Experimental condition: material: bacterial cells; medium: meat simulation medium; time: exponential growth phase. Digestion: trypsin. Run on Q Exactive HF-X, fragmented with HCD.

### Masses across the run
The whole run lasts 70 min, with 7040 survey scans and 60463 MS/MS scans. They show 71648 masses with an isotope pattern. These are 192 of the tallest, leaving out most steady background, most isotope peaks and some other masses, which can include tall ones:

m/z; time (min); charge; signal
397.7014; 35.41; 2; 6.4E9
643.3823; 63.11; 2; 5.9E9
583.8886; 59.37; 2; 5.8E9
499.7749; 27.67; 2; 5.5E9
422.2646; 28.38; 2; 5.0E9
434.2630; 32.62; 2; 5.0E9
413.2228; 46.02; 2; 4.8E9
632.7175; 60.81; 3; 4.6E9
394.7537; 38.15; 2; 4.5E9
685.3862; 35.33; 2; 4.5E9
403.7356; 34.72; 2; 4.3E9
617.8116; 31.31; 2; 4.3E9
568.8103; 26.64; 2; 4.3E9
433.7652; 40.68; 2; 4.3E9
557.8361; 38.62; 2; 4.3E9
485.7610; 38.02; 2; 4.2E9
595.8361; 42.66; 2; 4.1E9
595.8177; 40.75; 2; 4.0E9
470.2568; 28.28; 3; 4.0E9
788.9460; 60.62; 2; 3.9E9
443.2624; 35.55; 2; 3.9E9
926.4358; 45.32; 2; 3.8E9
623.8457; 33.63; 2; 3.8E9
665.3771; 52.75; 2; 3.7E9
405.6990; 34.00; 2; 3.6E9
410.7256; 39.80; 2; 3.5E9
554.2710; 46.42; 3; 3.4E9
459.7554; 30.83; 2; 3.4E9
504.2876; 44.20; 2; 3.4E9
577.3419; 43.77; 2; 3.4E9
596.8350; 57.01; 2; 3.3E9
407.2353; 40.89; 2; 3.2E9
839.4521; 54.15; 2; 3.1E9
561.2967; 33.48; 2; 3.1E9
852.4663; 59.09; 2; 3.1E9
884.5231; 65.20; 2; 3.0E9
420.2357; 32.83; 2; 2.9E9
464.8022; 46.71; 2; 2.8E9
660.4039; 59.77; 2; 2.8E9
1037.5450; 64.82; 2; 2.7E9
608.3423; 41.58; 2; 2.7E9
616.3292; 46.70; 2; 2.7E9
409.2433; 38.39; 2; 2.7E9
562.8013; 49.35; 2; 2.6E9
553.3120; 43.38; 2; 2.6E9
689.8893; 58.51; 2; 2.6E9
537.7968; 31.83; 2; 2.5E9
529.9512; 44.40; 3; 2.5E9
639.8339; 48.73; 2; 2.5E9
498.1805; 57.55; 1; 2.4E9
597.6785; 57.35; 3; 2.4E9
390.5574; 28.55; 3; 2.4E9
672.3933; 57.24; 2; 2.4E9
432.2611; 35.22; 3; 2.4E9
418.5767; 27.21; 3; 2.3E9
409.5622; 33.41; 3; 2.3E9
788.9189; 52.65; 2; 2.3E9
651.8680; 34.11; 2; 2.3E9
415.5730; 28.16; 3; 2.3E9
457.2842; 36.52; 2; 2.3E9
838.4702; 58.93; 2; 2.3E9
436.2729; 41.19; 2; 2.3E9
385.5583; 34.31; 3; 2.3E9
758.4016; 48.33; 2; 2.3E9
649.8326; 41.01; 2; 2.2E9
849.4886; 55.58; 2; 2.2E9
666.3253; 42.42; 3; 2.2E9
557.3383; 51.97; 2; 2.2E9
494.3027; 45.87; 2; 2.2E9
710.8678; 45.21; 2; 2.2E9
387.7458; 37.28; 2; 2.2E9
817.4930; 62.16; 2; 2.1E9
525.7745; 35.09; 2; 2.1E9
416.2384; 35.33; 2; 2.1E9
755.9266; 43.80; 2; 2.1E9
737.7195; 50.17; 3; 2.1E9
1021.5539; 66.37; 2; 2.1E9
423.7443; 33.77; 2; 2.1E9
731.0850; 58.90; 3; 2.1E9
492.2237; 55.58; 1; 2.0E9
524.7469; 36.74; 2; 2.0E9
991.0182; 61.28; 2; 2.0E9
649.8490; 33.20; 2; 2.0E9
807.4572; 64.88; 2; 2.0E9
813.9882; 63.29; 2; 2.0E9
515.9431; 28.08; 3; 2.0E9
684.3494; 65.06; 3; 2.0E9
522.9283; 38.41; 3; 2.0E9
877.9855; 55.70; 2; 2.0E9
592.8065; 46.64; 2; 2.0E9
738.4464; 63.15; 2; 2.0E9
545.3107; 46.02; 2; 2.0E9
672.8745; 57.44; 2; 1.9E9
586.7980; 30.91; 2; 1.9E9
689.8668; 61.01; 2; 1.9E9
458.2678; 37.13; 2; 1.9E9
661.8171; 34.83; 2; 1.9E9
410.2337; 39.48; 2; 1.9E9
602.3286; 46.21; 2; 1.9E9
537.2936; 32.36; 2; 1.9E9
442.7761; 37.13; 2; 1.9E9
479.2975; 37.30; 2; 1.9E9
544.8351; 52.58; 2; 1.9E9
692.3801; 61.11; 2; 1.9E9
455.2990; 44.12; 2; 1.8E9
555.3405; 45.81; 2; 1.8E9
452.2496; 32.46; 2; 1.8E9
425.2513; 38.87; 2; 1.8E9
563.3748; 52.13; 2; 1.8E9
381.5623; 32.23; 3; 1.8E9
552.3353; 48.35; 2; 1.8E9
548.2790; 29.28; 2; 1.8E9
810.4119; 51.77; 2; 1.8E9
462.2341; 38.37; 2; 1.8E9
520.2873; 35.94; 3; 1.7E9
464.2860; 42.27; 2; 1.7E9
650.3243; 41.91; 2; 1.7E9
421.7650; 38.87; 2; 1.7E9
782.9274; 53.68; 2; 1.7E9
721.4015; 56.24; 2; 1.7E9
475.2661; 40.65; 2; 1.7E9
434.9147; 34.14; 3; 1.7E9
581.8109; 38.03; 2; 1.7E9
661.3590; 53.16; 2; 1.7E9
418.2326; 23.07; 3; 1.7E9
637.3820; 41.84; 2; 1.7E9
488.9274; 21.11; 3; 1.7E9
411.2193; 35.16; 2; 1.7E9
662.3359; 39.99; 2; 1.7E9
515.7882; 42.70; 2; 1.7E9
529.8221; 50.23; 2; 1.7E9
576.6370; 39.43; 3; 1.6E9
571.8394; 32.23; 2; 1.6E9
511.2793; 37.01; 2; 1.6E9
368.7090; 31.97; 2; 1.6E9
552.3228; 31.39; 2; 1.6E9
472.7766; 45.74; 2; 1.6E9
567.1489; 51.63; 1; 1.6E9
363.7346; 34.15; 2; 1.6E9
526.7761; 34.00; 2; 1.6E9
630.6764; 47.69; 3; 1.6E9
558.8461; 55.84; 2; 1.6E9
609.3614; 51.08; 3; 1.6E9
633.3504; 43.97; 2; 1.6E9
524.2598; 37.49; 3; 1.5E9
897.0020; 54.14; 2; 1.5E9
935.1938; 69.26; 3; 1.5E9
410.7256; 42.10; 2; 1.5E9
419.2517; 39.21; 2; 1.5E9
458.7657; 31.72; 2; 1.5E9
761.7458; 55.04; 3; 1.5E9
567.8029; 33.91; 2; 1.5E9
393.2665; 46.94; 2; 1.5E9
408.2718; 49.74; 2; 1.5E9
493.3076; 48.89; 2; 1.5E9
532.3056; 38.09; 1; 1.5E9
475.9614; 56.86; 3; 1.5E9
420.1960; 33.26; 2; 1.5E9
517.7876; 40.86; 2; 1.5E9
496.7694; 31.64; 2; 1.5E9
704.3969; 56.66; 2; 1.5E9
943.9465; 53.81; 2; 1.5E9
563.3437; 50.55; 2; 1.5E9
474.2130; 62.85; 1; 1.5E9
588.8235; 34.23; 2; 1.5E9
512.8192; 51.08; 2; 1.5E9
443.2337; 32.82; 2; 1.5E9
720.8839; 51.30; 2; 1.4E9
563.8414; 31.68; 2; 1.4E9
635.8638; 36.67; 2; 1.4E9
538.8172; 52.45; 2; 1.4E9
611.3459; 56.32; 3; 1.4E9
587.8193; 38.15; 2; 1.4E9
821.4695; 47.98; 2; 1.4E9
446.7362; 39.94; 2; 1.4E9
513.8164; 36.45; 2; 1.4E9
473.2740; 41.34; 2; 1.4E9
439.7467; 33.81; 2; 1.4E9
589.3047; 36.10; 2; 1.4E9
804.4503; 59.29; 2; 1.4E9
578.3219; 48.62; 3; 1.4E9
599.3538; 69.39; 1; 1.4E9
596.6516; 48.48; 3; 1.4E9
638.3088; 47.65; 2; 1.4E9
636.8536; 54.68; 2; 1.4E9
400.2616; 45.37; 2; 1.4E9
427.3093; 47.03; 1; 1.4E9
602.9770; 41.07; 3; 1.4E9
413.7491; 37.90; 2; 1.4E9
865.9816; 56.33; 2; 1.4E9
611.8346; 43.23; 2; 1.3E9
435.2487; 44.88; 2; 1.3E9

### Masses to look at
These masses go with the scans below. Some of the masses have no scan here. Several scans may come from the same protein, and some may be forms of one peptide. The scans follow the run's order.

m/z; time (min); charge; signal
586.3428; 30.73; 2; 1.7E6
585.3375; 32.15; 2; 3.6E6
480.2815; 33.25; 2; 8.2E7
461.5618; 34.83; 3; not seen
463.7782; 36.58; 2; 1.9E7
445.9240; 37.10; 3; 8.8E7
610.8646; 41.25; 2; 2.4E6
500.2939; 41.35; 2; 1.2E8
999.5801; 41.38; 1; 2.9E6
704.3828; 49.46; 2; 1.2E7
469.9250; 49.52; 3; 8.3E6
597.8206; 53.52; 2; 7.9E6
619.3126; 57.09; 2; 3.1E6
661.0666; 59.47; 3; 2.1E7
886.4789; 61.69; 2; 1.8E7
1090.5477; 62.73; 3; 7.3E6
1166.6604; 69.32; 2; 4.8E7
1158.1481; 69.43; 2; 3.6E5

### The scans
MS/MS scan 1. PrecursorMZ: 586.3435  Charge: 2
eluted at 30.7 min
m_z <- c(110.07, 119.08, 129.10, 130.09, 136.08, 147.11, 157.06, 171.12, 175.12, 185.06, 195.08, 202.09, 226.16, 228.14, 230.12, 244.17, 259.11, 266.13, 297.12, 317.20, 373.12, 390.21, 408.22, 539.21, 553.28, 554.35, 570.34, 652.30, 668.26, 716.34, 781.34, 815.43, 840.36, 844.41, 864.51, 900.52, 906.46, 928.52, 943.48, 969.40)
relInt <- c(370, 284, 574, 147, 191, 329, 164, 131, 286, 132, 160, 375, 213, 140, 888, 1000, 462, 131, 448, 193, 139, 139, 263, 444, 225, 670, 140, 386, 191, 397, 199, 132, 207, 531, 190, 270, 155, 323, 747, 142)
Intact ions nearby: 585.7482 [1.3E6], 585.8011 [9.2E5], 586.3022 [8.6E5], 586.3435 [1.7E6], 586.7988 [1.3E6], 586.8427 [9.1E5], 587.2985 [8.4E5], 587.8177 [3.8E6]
Rank 1: RGVQVQM[+15.9949]IPK
Est. probability: 65%
Source protein: 23S rRNA (Guanosine(2251)-2'-O)-methyltransferase RlmB (rlmB, A0A1D2KGZ7), if the peptide is right
Assigned peaks: y2 at 244.17, p-64^2+ at 554.35, y1-18 at 129.10, y1 at 147.11, b8 at 928.52, a8 at 900.52, b7^2+ at 408.22, y2-18 at 226.16, y1-17 at 130.09, b7 at 815.43
Further peaks fit a co-eluting peptide: TQVQYYGTGR [z=2] - y1 at 175.12, b2 at 230.12, y4 at 390.21, y5 at 553.28, y6 at 716.34, y7 at 844.41, y8 at 943.48

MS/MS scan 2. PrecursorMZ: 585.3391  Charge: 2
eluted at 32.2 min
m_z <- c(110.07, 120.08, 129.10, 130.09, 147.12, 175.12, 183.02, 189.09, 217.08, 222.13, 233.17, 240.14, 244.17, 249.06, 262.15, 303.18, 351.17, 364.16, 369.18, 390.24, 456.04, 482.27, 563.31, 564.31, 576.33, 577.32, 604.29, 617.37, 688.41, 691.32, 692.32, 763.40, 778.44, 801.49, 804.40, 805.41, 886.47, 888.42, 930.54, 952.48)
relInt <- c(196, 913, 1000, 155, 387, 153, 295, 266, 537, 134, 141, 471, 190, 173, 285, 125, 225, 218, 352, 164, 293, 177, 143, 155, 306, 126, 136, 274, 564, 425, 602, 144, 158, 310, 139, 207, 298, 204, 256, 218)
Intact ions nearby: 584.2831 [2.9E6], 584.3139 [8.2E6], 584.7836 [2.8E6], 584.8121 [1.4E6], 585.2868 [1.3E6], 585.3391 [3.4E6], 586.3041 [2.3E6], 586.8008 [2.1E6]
Rank 1: [-17.0265]-QKELANLKDK
Est. probability: 99%
Source protein: Uncharacterized protein (BTBSAS_40023, A0A1D2LM33)
Assigned peaks: y1-18 at 129.10, y6 at 688.41, b2 at 240.14, y1 at 147.12, b3 at 369.18, y7 at 801.49, p-18^2+ at 576.33, y2 at 262.15, y5 at 617.37, y8 at 930.54, b3-18 at 351.17, b4 at 482.27, y3 at 390.24, y1-17 at 130.09, b7-17 at 763.40, b2-18 at 222.13

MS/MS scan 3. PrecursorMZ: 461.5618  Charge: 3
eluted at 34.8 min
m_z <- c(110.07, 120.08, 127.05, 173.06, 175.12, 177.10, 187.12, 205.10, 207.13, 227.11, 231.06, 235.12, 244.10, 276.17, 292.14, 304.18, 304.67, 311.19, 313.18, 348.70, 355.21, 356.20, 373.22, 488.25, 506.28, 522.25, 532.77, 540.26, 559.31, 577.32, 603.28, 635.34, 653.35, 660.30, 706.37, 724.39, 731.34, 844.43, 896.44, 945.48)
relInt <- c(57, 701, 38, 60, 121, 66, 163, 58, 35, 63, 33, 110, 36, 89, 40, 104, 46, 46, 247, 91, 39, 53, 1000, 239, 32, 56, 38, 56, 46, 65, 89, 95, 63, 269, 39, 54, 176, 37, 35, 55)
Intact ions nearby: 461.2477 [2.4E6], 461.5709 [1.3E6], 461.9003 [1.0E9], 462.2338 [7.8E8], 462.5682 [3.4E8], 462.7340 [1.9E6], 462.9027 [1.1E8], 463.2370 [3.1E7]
Rank 1: no peptide assigned

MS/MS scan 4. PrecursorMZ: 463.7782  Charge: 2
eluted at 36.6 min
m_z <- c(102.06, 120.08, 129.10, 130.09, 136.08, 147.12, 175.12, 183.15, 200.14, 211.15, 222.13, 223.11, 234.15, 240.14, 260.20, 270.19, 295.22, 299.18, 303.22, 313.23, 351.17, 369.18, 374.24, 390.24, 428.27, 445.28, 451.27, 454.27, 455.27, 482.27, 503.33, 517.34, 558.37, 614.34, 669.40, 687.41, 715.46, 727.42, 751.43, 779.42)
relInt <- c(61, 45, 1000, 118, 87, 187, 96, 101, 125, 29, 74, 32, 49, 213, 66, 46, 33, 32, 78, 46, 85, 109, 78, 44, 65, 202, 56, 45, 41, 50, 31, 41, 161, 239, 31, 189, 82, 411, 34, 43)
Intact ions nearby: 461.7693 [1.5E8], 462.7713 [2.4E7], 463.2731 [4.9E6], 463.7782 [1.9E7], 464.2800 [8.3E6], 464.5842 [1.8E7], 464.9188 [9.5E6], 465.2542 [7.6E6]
Compared with scan 2, this peptide measures about 243.12 Da lighter. The peaks in common include scan 2's b2, b3, b4 and y1. Moved by the same mass: scan 2's y5 to 374.24 (y3 here), y6 to 445.28 (y4 here), y7 to 558.37 (y5 here), y8 to 687.41 (y6 here).
Rank 1: [-17.0265]-QKELANLK
Est. probability: 99%
Source protein: Uncharacterized protein (BTBSAS_40023, A0A1D2LM33)
Assigned peaks: y1-18 at 129.10, b2 at 240.14, y4 at 445.28, y6 at 687.41, y1 at 147.12, y5 at 558.37, y1-17 at 130.09, b3 at 369.18, b3-18 at 351.17, y3 at 374.24, b2-18 at 222.13, y2 at 260.20, Imm-E at 102.06, b4 at 482.27, a4 at 454.27, p-17^2+ at 455.27, b2-17 at 223.11, int. LAN at 299.18, y6-18 at 669.40

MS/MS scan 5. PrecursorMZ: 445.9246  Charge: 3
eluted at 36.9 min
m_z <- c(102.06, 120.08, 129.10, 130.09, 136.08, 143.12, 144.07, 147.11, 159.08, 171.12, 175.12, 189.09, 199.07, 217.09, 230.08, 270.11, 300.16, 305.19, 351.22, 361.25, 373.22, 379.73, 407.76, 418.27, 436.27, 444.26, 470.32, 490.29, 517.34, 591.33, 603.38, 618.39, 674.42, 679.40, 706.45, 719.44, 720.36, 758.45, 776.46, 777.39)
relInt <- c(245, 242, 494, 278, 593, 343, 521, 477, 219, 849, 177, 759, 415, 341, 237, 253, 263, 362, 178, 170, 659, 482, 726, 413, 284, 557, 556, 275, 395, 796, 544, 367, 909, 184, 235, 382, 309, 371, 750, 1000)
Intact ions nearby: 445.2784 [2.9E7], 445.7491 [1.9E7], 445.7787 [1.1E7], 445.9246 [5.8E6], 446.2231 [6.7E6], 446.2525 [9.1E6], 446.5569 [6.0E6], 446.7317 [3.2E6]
Rank 1: ASTGAIEHVPVVR
Est. probability: 60%
Source protein: 23S rRNA (Guanosine(2251)-2'-O)-methyltransferase RlmB (rlmB, A0A1D2KGZ7), if the peptide is right
Assigned peaks: y4 at 470.32, b2 at 159.08

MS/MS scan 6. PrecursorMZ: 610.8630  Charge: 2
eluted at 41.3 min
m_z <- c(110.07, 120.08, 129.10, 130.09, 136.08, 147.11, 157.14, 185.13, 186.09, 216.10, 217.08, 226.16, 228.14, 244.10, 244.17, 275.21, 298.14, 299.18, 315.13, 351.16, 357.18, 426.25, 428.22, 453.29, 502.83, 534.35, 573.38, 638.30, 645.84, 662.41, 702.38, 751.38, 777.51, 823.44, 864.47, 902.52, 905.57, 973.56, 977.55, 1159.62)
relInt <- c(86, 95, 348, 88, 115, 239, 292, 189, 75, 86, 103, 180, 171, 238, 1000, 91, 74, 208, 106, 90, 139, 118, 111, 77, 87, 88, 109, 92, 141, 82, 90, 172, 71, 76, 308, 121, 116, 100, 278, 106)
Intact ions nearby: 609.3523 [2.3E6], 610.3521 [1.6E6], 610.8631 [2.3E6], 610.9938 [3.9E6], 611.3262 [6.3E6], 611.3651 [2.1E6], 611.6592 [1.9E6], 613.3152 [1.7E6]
Rank 1: DTVGAHGIIIPK
Est. probability: 99%
Source protein: 23S rRNA (Guanosine(2251)-2'-O)-methyltransferase RlmB (rlmB, A0A1D2KGZ7)
Assigned peaks: y2 at 244.17, y1-18 at 129.10, b9 at 864.47, b10 at 977.55, y1 at 147.11, y2-18 at 226.16, b8 at 751.38, int. VGA at 228.14, y9 at 905.57, b2 at 217.08, b7 at 638.30, y1-17 at 130.09, y10^2+ at 502.83, Imm-H at 110.07, y9^2+ at 453.29, b3-18 at 298.14, y7 at 777.51

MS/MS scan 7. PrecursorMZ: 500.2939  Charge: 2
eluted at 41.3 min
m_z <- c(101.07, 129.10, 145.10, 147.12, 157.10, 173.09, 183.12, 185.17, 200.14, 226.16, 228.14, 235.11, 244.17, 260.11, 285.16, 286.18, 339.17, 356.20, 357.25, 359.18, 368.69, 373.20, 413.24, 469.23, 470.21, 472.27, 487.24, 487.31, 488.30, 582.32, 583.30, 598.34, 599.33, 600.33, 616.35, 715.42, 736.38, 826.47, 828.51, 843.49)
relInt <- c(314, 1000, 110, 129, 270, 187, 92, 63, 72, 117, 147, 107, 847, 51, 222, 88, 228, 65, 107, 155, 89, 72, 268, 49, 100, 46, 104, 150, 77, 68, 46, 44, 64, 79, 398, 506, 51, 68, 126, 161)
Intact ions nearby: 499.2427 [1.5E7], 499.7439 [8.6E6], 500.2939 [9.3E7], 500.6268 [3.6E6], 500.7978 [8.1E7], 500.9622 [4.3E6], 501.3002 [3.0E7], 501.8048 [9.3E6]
Rank 1: GVQVQMIPK
Est. probability: 99%
Source protein: 23S rRNA (Guanosine(2251)-2'-O)-methyltransferase RlmB (rlmB, A0A1D2KGZ7)
Assigned peaks: a2 at 129.10, y2 at 244.17, y6 at 715.42, y5 at 616.35, Imm-Q at 101.07, b2 at 157.10, b3 at 285.16, y7 at 843.49, int. VQM at 359.18, int. VQ at 228.14, y1 at 147.12, y2-18 at 226.16, y3 at 357.25, int. QVQM at 487.24, y4 at 488.30, int. VQ-28 at 200.14, int. QMI at 373.20, y7-17 at 826.47, int. QVQ at 356.20, y5-17 at 599.33, int. QM at 260.11, int. VQMI at 472.27

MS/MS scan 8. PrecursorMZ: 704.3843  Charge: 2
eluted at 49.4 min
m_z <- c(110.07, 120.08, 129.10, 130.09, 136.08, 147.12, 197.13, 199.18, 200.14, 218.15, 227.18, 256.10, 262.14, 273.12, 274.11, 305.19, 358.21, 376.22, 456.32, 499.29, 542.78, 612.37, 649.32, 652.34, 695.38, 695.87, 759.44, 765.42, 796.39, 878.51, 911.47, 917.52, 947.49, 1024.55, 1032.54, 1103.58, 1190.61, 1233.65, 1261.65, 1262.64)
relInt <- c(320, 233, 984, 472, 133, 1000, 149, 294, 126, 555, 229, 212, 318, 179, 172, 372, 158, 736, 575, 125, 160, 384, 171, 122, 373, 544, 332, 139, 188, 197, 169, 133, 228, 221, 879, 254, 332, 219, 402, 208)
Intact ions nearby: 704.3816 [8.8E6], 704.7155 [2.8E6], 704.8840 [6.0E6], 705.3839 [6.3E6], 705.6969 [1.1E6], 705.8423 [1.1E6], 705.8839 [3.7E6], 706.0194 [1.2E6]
Rank 1: RGVWIFGTDASAK
Est. probability: 99%
Source protein: 23S rRNA (Guanosine(2251)-2'-O)-methyltransferase RlmB (rlmB, A0A1D2KGZ7)
Assigned peaks: y1 at 147.12, y1-18 at 129.10, b9 at 1032.54, y4 at 376.22, y2 at 218.15, p-17^2+ at 695.87, y1-17 at 130.09, b12 at 1261.65, b5 at 612.37, p-18^2+ at 695.38, y3 at 305.19, b6 at 759.44, b11 at 1190.61, b10 at 1103.58, Imm-F at 120.08, y12-18 at 1233.65, int. GTD-18 at 256.10, y8 at 796.39, int. GTD at 274.11, y7 at 649.32, y4-18 at 358.21, b8 at 917.52, y2-18 at 200.14, b4 at 499.29

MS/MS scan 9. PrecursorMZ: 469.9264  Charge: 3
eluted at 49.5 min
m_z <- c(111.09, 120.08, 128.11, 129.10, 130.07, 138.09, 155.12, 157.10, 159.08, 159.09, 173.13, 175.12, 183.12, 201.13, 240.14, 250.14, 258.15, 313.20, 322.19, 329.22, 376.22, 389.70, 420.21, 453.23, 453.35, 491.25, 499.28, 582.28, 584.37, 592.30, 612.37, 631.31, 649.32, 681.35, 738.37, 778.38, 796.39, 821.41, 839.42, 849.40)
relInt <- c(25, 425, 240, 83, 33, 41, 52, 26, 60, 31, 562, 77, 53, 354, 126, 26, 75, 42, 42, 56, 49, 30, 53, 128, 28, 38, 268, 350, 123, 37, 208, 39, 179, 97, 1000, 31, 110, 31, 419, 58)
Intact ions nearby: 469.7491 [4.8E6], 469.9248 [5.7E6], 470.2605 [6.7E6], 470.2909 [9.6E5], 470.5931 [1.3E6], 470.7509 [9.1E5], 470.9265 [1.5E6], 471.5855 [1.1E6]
Same neutral mass as scan 8, at another charge and at about the same time. The peaks in common include scan 8's b4, b5, y4, y7 and y8.
Rank 1: RGVWIFGTDASAK
Est. probability: 99%
Source protein: 23S rRNA (Guanosine(2251)-2'-O)-methyltransferase RlmB (rlmB, A0A1D2KGZ7)
Assigned peaks: Imm-F at 120.08, y2-17 at 201.13, b4 at 499.28, b5 at 612.37, y7 at 649.32, a5 at 584.37, y8 at 796.39, y1-18 at 129.10, y4 at 376.22, b3 at 313.20, y7-18 at 631.31, y5 at 491.25, y6 at 592.30, y8-18 at 778.38, Imm-W at 159.09, y8-18^2+ at 389.70, b4^2+ at 250.14

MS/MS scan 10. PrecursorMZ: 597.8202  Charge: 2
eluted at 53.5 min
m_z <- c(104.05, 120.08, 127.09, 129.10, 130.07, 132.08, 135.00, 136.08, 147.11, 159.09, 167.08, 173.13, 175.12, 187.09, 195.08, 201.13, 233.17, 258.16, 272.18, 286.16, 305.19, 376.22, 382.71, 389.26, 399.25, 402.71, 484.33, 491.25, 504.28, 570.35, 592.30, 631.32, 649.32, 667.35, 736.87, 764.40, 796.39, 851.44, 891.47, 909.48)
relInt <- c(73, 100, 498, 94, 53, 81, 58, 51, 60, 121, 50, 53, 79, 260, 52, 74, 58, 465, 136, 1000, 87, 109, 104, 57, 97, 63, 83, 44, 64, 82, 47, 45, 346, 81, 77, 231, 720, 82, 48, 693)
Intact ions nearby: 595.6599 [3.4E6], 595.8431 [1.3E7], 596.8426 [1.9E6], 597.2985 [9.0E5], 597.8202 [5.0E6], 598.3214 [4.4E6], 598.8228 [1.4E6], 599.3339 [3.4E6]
Compared with scan 8, the neutral mass is about 213.13 Da lighter. The peaks in common include that scan's y1, y3, y4, y7 and y8. Moved by the same mass: that scan's b4 to 286.16 (b2 here), b5 to 399.25 (b3 here).
Rank 1: VWIFGTDASAK
Est. probability: 99%
Source protein: 23S rRNA (Guanosine(2251)-2'-O)-methyltransferase RlmB (rlmB, A0A1D2KGZ7)
Assigned peaks: b2 at 286.16, y8 at 796.39, y9 at 909.48, a2 at 258.16, y7 at 649.32, Imm-W at 159.09, y4 at 376.22, Imm-F at 120.08, b3 at 399.25, y1-18 at 129.10, y3 at 305.19, y2-17 at 201.13, y1 at 147.11, y9-18 at 891.47, y6 at 592.30, y7-18 at 631.32, y5 at 491.25

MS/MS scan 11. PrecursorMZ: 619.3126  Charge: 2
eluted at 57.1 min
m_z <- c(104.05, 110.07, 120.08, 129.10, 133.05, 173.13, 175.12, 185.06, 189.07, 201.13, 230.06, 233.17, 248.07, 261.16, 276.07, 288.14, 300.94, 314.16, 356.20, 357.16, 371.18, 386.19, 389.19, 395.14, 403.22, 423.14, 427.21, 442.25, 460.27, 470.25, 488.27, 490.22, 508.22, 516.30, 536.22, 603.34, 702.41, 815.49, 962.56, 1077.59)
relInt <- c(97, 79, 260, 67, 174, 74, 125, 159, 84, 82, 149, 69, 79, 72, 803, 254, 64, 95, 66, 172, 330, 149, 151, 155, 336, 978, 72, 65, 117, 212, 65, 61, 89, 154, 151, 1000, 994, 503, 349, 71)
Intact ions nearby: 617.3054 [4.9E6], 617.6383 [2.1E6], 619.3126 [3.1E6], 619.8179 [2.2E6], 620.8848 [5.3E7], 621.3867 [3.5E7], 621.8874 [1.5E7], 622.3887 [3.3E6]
Rank 1: C[+57.0215]DFLVSLPMR
Est. probability: 90%
Source protein: 23S rRNA (Guanosine(2251)-2'-O)-methyltransferase RlmB (rlmB, A0A1D2KGZ7)
Assigned peaks: y5 at 603.34, y6 at 702.41, b3 at 423.14, b2 at 276.07, y7 at 815.49, y8 at 962.56, y3 at 403.22, Imm-F at 120.08, a1 at 133.05, a3 at 395.14, y4 at 516.30, b4 at 536.22, y1 at 175.12, Imm-M at 104.05, int. SL at 201.13, a2 at 248.07, int. SL-28 at 173.13, int. FL at 261.16, y9 at 1077.59, int. FL-28 at 233.17

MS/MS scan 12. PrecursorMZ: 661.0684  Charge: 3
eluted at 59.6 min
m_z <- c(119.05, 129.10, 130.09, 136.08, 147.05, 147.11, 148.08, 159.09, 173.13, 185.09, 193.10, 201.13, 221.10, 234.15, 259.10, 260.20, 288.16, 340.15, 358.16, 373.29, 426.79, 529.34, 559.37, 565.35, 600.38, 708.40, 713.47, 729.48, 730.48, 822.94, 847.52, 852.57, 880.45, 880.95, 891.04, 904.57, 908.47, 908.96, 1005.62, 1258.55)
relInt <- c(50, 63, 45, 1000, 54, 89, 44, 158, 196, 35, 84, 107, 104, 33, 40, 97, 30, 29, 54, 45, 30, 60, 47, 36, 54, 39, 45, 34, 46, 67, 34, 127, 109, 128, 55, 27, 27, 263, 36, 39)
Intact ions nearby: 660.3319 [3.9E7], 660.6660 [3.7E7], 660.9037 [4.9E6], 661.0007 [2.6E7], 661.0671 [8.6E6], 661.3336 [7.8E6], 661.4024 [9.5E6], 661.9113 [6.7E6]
Rank 1: TVSPVVTKVEEVIAPVVSK
Est. probability: 90%
Source protein: Uncharacterized protein (BTBSAS_40023, A0A1D2LM33)
Assigned peaks: a2 at 173.13, b2 at 201.13, y1 at 147.11, y1-18 at 129.10, y5 at 529.34, y17^2+ at 891.04, y6 at 600.38, int. VEE at 358.16, y7 at 713.47, y1-17 at 130.09, b6-18 at 565.35, y16^2+ at 847.52, y2 at 234.15, b3 at 288.16, int. VEE-18 at 340.15

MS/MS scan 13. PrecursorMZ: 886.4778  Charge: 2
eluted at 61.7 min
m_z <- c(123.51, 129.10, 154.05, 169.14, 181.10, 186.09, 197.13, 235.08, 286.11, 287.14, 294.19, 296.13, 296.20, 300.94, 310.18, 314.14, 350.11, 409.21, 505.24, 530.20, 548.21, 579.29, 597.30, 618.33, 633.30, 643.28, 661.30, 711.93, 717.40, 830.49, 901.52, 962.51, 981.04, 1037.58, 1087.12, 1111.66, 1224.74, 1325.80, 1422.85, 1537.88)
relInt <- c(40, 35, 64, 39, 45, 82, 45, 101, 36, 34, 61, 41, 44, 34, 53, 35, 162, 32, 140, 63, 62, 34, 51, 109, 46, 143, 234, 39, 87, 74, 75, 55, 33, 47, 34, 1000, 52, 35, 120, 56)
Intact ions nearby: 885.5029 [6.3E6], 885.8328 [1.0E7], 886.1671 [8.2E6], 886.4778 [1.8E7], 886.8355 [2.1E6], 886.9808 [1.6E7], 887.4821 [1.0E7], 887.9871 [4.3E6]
Rank 1: SM[+15.9949]DPTLPLALVIGSEGR
Est. probability: 99%
Source protein: 23S rRNA (Guanosine(2251)-2'-O)-methyltransferase RlmB (rlmB, A0A1D2KGZ7)
Assigned peaks: y11 at 1111.66, b6 at 661.30, b3 at 350.11, b6-18 at 643.28, y5 at 505.24, y14 at 1422.85, y6 at 618.33, b2 at 235.08, y7 at 717.40, y9 at 901.52, y8 at 830.49, b5-18 at 530.20, b5 at 548.21, y15 at 1537.88, y12 at 1224.74, b6-64 at 597.30, a6 at 633.30, int. DPT-18 at 296.13, y14^2+ at 711.93, b3-64 at 286.11, int. DPT at 314.14, y13 at 1325.80

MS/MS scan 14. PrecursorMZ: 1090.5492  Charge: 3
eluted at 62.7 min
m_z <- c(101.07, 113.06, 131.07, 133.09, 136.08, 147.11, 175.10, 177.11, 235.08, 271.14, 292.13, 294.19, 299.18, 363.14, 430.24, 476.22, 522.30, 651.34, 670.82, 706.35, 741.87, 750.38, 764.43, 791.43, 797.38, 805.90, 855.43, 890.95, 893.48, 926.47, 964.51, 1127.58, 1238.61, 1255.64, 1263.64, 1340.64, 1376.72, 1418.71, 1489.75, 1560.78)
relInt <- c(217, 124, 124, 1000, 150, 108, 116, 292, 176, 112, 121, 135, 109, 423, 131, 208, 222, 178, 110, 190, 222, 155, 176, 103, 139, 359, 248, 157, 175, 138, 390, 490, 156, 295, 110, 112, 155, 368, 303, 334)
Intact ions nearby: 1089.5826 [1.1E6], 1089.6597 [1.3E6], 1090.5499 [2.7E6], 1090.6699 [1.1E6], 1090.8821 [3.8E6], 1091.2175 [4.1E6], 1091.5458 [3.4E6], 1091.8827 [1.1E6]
Rank 1: M[+15.9949]SQLTDQVHQGVAAQVAAYQYAELEDLFK
Est. probability: 99%
Source protein: 23S rRNA (Guanosine(2251)-2'-O)-methyltransferase RlmB (rlmB, A0A1D2KGZ7)
Assigned peaks: y9 at 1127.58, b3 at 363.14, y8 at 964.51, y11 at 1418.71, b15^2+ at 805.90, y13 at 1560.78, y12 at 1489.75, y10 at 1255.64, b16^2+ at 855.43, b14^2+ at 741.87, y4 at 522.30, Imm-Q at 101.07, b4 at 476.22, b13^2+ at 706.35, y5 at 651.34, b2 at 235.08, y6 at 764.43, y7 at 893.48, b17^2+ at 890.95, y10-17 at 1238.61, Imm-Y at 136.08, b15-17^2+ at 797.38, b18^2+ at 926.47, y2 at 294.19, int. SQLT at 430.24, int. YQ at 292.13, b12 at 1340.64, int. AAQ at 271.14, b12^2+ at 670.82, int. AQV at 299.18, y1 at 147.11

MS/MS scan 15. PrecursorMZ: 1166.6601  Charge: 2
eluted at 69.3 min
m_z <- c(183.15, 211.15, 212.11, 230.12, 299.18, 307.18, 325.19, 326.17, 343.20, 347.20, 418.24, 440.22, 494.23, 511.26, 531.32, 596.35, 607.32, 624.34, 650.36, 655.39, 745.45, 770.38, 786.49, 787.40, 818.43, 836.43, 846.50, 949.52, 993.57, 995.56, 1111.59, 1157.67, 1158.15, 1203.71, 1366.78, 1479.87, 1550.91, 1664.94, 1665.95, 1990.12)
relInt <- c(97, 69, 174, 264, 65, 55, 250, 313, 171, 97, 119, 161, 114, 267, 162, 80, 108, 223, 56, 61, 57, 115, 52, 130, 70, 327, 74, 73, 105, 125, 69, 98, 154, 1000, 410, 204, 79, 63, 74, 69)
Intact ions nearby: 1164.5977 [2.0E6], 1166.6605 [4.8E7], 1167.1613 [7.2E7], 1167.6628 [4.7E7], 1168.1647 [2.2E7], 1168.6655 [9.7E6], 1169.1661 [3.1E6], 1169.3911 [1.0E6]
Rank 1: QTLPLDNALYPIFTTILAAEK
Est. probability: 99%
Source protein: Uncharacterized protein (BTBSAS_40023, A0A1D2LM33)
Assigned peaks: y11 at 1203.71, y12 at 1366.78, b8-17 at 836.43, b3-17 at 326.17, int. PLDNA at 511.26, b2 at 230.12, b3-18 at 325.19, int. PLDNAL at 624.34, y13 at 1479.87, b2-18 at 212.11, b3 at 343.20, y5 at 531.32, p-17^2+ at 1158.15, y18^2+ at 995.56, y4 at 418.24, y9 at 993.57, y3 at 347.20, int. LP-28 at 183.15, y14 at 1550.91, y8 at 846.50, y15 isotope at 1665.95, int. LP at 211.15, y18 at 1990.12, b10-18 at 1111.59, int. NAL at 299.18, y15 at 1664.94, y7 at 745.45, b6-18 at 650.36

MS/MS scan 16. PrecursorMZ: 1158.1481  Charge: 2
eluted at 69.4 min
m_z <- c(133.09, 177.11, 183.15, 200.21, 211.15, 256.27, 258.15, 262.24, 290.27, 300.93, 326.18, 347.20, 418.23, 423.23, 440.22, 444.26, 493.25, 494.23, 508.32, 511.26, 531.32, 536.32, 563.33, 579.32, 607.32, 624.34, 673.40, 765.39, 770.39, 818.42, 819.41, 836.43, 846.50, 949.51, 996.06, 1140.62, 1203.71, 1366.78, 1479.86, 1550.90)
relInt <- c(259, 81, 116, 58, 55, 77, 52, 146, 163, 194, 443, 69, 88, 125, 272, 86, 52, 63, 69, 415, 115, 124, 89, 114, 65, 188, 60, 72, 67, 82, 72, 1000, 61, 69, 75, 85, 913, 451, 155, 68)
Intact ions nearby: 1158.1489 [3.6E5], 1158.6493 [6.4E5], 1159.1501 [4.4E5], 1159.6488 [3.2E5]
Against scan 15, this peptide measures about 17.02 Da lighter. The peaks in common include scan 15's y3, y4, y5, y8, y11, y12, y13 and y14. Shifted by that mass: scan 15's b3 to 326.18.
Rank 1: [-17.0265]-QTLPLDNALYPIFTTILAAEK
Est. probability: 99%
Source protein: Uncharacterized protein (BTBSAS_40023, A0A1D2LM33)
Assigned peaks: b8 at 836.43, y11 at 1203.71, y12 at 1366.78, b3 at 326.18, int. PLDNA at 511.26, int. PLDN at 440.22, int. PLDNAL at 624.34, y13 at 1479.86, b4 at 423.23, b5 at 536.32, int. LP-28 at 183.15, y5 at 531.32, y4 at 418.23, b8-18 at 818.42, b7 at 765.39, y3 at 347.20, b9 at 949.51, a5 at 508.32, y14 at 1550.90, y8 at 846.50, int. PIFTTI at 673.40, int. LP at 211.15, y2-18 at 258.15

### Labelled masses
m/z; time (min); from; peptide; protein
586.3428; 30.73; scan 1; RGVQVQM[+15.9949]IPK (uncertain); rlmB, if the peptide is right
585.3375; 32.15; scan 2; [-17.0265]-QKELANLKDK; Uncharacterized protein (A0A1D2LM33)
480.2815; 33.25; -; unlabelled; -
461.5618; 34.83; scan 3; unlabelled; -
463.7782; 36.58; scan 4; [-17.0265]-QKELANLK; Uncharacterized protein (A0A1D2LM33)
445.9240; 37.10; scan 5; ASTGAIEHVPVVR (uncertain); rlmB, if the peptide is right
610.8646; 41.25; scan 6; DTVGAHGIIIPK; rlmB
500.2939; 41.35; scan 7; GVQVQMIPK; rlmB
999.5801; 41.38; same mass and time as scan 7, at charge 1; GVQVQMIPK; rlmB
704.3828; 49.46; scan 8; RGVWIFGTDASAK; rlmB
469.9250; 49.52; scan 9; RGVWIFGTDASAK; rlmB
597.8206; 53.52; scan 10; VWIFGTDASAK; rlmB
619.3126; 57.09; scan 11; C[+57.0215]DFLVSLPMR; rlmB
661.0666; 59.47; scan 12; TVSPVVTKVEEVIAPVVSK; Uncharacterized protein (A0A1D2LM33)
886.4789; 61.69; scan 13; SM[+15.9949]DPTLPLALVIGSEGR; rlmB
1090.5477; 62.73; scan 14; M[+15.9949]SQLTDQVHQGVAAQVAAYQYAELEDLFK; rlmB
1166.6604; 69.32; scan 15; QTLPLDNALYPIFTTILAAEK; Uncharacterized protein (A0A1D2LM33)
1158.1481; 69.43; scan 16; [-17.0265]-QTLPLDNALYPIFTTILAAEK; Uncharacterized protein (A0A1D2LM33)

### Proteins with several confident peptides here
- Scans 2, 4, 12, 15 and 16: 4 peptides of Uncharacterized protein (BTBSAS_40023, A0A1D2LM33). These scans cover residues 13-22, 30-48 and 73-93 of its 222 residues.
- Scans 6, 7, 8, 9, 10, 11, 13 and 14: 7 peptides of 23S rRNA (Guanosine(2251)-2'-O)-methyltransferase RlmB (rlmB, A0A1D2KGZ7). These scans cover residues 47-55, 58-86, 117-128, 167-179, 184-200 and 210-219 of its 247 residues. Scans 1 and 5 may belong here too.